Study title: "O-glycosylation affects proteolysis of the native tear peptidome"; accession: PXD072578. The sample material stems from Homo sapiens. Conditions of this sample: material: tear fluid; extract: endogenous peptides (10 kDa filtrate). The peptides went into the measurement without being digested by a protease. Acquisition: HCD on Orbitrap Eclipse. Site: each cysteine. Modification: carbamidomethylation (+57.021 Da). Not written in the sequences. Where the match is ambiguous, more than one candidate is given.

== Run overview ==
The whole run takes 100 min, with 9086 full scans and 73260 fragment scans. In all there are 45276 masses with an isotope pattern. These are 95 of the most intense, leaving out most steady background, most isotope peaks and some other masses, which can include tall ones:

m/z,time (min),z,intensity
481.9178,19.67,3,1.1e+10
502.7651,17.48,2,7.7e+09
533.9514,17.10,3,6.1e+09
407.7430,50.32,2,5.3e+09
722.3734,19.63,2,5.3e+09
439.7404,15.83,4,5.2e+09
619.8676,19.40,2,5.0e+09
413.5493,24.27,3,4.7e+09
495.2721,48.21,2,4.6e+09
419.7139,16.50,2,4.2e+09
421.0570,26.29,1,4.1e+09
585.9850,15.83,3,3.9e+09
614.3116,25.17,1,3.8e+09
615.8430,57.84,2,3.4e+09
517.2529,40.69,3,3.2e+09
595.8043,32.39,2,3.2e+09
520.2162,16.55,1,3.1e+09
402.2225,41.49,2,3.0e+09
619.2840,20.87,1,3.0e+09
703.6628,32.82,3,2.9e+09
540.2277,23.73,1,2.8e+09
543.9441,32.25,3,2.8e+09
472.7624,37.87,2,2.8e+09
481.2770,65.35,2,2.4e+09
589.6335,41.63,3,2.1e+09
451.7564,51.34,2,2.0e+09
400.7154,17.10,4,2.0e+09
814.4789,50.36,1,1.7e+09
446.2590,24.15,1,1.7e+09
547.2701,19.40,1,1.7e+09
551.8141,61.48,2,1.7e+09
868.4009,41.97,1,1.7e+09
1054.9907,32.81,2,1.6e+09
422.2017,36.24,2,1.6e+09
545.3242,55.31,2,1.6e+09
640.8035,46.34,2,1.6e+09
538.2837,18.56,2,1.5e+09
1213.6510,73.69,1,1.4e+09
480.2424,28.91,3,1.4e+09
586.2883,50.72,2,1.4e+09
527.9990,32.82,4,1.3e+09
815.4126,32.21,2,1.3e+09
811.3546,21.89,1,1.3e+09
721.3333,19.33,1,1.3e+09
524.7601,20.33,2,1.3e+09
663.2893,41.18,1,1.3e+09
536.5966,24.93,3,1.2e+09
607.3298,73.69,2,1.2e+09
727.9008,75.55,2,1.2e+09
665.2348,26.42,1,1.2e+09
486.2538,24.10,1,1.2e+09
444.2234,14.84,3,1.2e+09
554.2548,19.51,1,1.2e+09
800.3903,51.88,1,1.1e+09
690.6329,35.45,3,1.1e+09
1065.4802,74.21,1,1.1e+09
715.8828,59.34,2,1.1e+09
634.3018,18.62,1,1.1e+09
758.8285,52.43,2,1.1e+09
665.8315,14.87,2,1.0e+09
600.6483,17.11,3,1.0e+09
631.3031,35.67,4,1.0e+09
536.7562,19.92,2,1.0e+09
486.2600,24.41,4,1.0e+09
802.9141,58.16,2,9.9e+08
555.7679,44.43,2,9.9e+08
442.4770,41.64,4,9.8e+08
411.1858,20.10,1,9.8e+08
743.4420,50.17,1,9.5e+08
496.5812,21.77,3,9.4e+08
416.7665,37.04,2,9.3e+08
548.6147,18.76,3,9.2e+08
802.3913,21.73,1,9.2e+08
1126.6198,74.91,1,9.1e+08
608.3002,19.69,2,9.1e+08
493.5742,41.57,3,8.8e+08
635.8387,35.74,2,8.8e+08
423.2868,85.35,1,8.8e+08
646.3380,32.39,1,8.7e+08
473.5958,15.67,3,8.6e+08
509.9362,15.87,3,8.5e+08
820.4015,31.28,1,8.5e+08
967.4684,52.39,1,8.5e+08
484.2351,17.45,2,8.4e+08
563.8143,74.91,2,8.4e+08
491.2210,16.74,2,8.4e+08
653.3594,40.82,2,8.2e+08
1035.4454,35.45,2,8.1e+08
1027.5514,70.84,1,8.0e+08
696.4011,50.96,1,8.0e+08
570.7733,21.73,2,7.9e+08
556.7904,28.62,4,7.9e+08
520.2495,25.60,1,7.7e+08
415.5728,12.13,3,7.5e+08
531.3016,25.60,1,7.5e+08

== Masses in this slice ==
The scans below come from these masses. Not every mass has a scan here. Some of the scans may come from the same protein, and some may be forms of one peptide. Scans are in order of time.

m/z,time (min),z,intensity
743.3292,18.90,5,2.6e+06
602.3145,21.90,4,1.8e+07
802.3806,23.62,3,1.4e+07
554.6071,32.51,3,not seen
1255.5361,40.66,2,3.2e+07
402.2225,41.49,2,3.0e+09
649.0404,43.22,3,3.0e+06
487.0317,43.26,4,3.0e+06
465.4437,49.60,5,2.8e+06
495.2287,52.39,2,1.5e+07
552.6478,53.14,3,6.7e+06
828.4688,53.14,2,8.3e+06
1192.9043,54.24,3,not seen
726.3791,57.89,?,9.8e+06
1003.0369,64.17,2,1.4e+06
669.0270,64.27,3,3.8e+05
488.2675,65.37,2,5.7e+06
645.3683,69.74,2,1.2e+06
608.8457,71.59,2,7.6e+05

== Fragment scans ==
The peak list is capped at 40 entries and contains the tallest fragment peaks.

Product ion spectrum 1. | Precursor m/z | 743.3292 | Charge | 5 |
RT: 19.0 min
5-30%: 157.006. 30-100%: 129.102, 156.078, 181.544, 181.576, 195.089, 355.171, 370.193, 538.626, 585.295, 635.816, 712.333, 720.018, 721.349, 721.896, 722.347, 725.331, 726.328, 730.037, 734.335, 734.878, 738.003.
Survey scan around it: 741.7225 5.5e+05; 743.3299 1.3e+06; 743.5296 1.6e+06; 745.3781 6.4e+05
First choice: not identified

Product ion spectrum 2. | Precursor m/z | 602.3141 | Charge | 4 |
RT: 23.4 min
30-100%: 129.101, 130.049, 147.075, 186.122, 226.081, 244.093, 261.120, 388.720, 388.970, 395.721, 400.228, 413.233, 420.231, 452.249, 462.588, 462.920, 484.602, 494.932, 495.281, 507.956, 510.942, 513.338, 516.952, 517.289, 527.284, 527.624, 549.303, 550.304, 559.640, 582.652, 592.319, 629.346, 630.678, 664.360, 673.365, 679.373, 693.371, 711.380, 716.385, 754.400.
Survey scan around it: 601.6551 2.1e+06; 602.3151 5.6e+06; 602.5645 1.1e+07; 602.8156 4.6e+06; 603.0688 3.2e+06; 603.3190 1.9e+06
First choice: no confident match

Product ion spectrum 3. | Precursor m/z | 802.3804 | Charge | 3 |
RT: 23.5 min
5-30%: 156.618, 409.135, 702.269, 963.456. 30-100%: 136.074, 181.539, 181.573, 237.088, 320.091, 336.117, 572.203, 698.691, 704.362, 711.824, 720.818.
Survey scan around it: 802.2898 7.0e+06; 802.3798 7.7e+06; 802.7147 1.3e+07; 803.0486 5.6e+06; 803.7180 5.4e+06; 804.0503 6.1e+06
First choice: not identified

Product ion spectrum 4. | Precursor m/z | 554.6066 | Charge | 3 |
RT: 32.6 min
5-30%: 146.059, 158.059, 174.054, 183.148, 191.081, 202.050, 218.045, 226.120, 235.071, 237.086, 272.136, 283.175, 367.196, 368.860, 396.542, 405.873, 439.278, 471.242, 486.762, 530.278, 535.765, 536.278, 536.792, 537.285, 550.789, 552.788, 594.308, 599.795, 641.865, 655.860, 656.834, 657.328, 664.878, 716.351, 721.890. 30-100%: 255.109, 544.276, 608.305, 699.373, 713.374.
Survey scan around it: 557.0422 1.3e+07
First choice: no confident match

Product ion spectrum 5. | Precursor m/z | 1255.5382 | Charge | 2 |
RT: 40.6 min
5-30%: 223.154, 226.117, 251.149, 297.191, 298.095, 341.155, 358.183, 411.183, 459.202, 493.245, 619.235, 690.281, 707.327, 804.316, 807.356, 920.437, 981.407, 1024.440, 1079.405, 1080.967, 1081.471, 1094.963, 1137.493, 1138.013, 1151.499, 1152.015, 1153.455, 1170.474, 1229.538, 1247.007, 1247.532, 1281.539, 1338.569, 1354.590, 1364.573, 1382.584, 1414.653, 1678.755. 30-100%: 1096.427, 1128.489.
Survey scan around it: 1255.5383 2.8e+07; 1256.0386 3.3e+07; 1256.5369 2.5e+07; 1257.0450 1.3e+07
First choice: unknown

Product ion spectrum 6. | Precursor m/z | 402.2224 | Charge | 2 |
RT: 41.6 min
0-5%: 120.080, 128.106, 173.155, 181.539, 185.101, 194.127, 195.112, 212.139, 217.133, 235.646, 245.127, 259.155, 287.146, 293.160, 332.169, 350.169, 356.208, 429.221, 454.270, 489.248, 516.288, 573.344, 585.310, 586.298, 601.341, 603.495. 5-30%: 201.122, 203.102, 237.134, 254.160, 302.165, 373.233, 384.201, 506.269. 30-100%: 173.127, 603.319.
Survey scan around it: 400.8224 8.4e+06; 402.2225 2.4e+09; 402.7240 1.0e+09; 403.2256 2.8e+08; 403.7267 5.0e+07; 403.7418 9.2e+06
First choice: unidentified

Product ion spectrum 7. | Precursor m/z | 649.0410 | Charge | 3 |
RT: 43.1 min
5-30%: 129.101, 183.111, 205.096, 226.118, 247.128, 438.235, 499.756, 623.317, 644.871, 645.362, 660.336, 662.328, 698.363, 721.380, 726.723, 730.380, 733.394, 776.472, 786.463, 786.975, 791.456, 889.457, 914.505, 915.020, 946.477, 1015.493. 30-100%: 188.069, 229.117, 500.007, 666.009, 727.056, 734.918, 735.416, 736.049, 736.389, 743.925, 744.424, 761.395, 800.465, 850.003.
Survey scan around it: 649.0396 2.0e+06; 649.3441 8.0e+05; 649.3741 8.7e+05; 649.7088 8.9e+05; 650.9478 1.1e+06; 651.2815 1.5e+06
First choice: RYTKKVPQVSTPTLVEV
Confidence in the match: high
Explained peaks: 800.465: b14^2+, 229.117: y2-18, 850.003: b15^2+, 735.416: b13-17^2+, 744.424: b13^2+ isotope, 734.918: b13-18^2+, 743.925: b13^2+, 644.871: b11^2+, 791.456: b14-18^2+, 247.128: y2, 776.472: b6, 914.505: b16^2+

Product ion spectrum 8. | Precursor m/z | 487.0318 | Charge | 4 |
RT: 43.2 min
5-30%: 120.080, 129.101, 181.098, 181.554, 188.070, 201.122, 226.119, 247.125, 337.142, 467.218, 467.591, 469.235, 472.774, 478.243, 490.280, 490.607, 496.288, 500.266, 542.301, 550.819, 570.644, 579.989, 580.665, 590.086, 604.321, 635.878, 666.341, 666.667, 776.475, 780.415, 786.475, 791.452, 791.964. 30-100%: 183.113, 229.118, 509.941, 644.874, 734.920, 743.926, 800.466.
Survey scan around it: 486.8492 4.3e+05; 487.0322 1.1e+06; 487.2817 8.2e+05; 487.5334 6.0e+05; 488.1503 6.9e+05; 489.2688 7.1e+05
Same neutral mass as scan 7, in a different charge state and at about the same time. The peaks in common include scan 7's b6, b11^2+, b13^2+, b14^2+ and y2.
First choice: RYTKKVPQVSTPTLVEV
Confidence in the match: high
Explained peaks: 734.920: b13-18^2+, 229.118: y2-18, 800.466: b14^2+, 743.926: b13^2+, 644.874: b11^2+, 226.119: int(PQ), 791.964: b14-17^2+, 791.452: b14-18^2+, 496.288: b13^3+, 635.878: b11-18^2+, 247.125: y2, 776.475: b6

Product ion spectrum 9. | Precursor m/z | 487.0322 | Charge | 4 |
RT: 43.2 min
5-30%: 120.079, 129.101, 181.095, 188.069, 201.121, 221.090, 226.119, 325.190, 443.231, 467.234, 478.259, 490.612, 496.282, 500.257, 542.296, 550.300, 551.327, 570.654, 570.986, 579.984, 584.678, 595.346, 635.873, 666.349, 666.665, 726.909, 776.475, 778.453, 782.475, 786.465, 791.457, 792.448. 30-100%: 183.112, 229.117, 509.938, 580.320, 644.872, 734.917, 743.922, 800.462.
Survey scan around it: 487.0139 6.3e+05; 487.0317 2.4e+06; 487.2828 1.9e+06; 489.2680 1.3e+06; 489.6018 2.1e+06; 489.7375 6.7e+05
The same neutral mass as scan 7, at another charge and at about the same time. The peaks in common include scan 7's b6, b11^2+, b13^2+ and b14^2+.
First choice: RYTKKVPQVSTPTLVEV
Confidence in the match: high
Explained peaks: 734.917: b13-18^2+, 229.117: y2-18, 800.462: b14^2+, 743.922: b13^2+, 644.872: b11^2+, 226.119: int(PQ), 791.457: b14-18^2+, 776.475: b6, 496.282: b13^3+

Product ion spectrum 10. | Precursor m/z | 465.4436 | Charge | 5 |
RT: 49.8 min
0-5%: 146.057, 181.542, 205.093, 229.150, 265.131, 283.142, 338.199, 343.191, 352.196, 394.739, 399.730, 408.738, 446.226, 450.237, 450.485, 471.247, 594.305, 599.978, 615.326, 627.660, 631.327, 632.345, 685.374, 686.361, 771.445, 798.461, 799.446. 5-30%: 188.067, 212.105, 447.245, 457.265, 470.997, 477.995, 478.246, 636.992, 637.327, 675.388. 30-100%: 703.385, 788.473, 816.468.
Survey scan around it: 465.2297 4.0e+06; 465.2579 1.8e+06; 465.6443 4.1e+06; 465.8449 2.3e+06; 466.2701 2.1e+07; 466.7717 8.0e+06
First choice: not identified

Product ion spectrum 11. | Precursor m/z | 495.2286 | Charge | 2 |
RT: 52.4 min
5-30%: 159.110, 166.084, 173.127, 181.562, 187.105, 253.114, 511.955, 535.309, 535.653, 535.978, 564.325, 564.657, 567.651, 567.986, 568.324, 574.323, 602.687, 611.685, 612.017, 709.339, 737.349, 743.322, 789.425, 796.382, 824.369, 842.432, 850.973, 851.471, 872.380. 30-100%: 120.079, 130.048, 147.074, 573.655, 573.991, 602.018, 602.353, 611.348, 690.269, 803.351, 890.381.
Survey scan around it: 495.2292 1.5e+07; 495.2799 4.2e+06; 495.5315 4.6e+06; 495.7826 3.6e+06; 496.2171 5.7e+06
First choice: no peptide assigned

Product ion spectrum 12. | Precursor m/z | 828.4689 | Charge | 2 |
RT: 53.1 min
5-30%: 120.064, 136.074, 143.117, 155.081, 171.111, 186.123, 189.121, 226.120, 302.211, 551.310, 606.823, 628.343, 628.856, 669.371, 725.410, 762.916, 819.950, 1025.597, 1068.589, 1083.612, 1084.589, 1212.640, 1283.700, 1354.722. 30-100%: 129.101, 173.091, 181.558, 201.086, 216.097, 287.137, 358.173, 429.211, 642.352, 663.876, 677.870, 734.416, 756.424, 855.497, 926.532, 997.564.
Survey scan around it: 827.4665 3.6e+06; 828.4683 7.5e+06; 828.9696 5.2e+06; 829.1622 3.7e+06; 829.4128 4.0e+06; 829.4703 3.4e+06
First choice: AEEGKKLVAASQAALGL
Confidence in the match: very high
Explained peaks: 201.086: b2, 677.870: b14^2+, 997.564: b10, 642.352: b13^2+, 173.091: a2, 926.532: b9, 855.497: b8, 216.097: int(SQ), 756.424: b7, 734.416: b15^2+, 358.173: int(AASQ), 189.121: y2, 171.111: y2-18, 1283.700: b13, 1084.589: b11, 819.950: precursor-17^2+, 1354.722: b14, 762.916: b16^2+, 186.123: int(GK), 1212.640: b12, 606.823: b12^2+, 725.410: b15-18^2+, 302.211: y3

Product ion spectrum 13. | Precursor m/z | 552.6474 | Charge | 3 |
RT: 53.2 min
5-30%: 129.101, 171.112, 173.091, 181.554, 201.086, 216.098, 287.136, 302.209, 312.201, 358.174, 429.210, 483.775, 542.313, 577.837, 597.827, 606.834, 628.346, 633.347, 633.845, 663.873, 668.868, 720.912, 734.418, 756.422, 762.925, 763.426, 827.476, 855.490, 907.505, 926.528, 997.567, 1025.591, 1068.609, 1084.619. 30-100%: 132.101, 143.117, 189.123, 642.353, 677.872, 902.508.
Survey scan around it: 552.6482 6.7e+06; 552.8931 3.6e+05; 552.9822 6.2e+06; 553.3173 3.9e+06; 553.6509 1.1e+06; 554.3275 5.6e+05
The same neutral mass as scan 12, in a different charge state and at about the same time. The peaks in common include that scan's b10, b12^2+, b13^2+, b14^2+, b15^2+, b16^2+, y2 and y3.
First choice: AEEGKKLVAASQAALGL
Confidence in the match: very high
Explained peaks: 189.123: y2, 132.101: y1, 677.872: b14^2+, 642.353: b13^2+, 201.086: b2, 606.834: b12^2+, 171.112: y2-18, 173.091: a2, 997.567: b10, 926.528: b9, 216.098: int(SQ), 734.418: b15^2+, 855.490: b8, 302.209: y3, 358.174: int(AASQ), 287.136: int(ASQ), 763.426: b16^2+ isotope, 668.868: b14-18^2+, 762.925: b16^2+, 633.845: b13-17^2+, 756.422: b7, 597.827: b12-18^2+, 633.347: b13-18^2+, 1084.619: b11

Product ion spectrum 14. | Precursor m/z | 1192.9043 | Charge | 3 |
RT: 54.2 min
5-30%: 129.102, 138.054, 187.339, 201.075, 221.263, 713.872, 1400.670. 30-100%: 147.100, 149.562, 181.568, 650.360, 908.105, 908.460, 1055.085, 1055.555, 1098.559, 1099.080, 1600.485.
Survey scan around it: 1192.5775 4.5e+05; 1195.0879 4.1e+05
First choice: no peptide assigned

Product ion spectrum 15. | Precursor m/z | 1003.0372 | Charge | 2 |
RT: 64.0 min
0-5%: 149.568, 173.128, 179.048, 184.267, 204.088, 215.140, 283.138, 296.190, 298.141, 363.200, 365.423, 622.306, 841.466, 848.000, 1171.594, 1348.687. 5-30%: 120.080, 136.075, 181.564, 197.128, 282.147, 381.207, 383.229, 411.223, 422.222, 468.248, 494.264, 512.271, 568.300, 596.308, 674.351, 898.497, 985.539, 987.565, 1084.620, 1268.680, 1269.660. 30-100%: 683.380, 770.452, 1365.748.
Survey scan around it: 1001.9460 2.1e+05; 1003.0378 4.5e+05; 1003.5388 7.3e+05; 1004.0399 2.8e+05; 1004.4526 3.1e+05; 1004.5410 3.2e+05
First choice: [-17.0265]-QSVLTQPPSVSGAPGQRVTI
Confidence in the match: high
Explained peaks: 1365.748: y14, 683.380: y14^2+, 770.452: y7, 985.539: y10, 494.264: b5-18, 1268.680: y13, 411.223: b4, 512.271: b5, 383.229: a4, 898.497: y9, 468.248: int(PPSVS), 1084.620: y11, 215.140: y2-18, 298.141: b3, 283.138: int(PGQ)

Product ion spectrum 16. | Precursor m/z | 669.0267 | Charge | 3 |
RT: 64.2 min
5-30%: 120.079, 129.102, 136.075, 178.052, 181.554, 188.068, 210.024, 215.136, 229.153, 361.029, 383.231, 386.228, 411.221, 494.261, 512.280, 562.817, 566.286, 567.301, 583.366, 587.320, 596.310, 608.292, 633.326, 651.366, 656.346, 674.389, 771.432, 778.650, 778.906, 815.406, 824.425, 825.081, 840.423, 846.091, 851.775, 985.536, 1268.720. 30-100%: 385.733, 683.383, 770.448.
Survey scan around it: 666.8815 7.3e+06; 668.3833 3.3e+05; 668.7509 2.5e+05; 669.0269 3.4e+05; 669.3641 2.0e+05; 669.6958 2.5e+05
The same neutral mass as scan 15, at another charge and at about the same time. The peaks in common include scan 15's b4, b5, y7, y10 and y14^2+.
First choice: [-17.0265]-QSVLTQPPSVSGAPGQRVTI
Confidence in the match: high
Explained peaks: 770.448: y7, 683.383: y14^2+, 385.733: y7^2+, 494.261: b5-18, 512.280: b5, 985.536: y10, 215.136: y2-18, 411.221: b4, 674.389: y14-18^2+, 383.231: a4, 1268.720: y13

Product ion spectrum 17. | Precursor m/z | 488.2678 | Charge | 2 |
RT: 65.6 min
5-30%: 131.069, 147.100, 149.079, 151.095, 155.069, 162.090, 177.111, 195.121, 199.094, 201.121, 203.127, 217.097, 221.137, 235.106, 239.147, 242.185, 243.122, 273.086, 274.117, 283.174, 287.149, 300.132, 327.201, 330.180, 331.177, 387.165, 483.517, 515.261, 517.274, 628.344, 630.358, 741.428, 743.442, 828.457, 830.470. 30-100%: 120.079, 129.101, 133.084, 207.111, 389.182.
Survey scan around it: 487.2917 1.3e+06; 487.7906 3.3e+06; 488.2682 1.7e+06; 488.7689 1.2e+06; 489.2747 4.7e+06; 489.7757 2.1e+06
First choice: no peptide assigned

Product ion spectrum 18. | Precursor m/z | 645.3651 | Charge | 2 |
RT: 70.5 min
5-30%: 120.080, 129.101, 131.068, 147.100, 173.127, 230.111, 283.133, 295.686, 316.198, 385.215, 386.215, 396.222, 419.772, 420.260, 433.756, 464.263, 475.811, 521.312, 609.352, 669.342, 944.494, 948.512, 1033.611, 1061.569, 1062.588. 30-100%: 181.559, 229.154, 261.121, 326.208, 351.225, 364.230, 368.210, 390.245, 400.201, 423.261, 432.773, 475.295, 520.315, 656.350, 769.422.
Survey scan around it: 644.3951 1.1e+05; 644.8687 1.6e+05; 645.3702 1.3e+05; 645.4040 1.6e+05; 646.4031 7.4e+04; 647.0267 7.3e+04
First choice: none found

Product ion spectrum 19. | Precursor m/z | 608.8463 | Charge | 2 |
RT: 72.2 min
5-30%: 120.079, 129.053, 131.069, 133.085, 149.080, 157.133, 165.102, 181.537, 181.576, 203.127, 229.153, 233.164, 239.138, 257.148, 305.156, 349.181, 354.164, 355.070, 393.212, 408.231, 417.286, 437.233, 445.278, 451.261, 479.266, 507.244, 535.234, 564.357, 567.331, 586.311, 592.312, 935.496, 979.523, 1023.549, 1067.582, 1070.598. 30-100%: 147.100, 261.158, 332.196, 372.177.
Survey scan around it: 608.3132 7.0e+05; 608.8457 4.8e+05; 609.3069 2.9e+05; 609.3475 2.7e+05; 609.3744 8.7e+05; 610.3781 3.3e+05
First choice: none found

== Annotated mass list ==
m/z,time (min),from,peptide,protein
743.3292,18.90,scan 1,no label,-
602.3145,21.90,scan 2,no label,-
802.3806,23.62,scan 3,no label,-
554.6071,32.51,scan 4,no label,-
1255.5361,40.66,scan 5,no label,-
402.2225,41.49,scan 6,no label,-
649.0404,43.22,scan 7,RYTKKVPQVSTPTLVEV,ALB
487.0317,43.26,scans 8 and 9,RYTKKVPQVSTPTLVEV,ALB
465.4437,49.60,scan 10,no label,-
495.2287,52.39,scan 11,no label,-
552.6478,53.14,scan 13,AEEGKKLVAASQAALGL,ALB
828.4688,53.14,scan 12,AEEGKKLVAASQAALGL,ALB
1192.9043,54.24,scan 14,no label,-
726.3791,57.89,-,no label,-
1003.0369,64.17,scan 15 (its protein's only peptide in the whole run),[-17.0265]-QSVLTQPPSVSGAPGQRVTI,IGLV1-40 (or a close relative) (rests on one peptide)
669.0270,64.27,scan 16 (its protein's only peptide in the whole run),[-17.0265]-QSVLTQPPSVSGAPGQRVTI,IGLV1-40 (or a close relative) (rests on one peptide)
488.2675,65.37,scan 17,no label,-
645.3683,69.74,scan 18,no label,-
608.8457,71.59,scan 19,no label,-

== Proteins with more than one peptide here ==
- Scans 7, 8, 9, 12 and 13: 2 peptides of Albumin (ALB, P02768). These scans cover residues 434-450 and 593-609 of its 609 residues.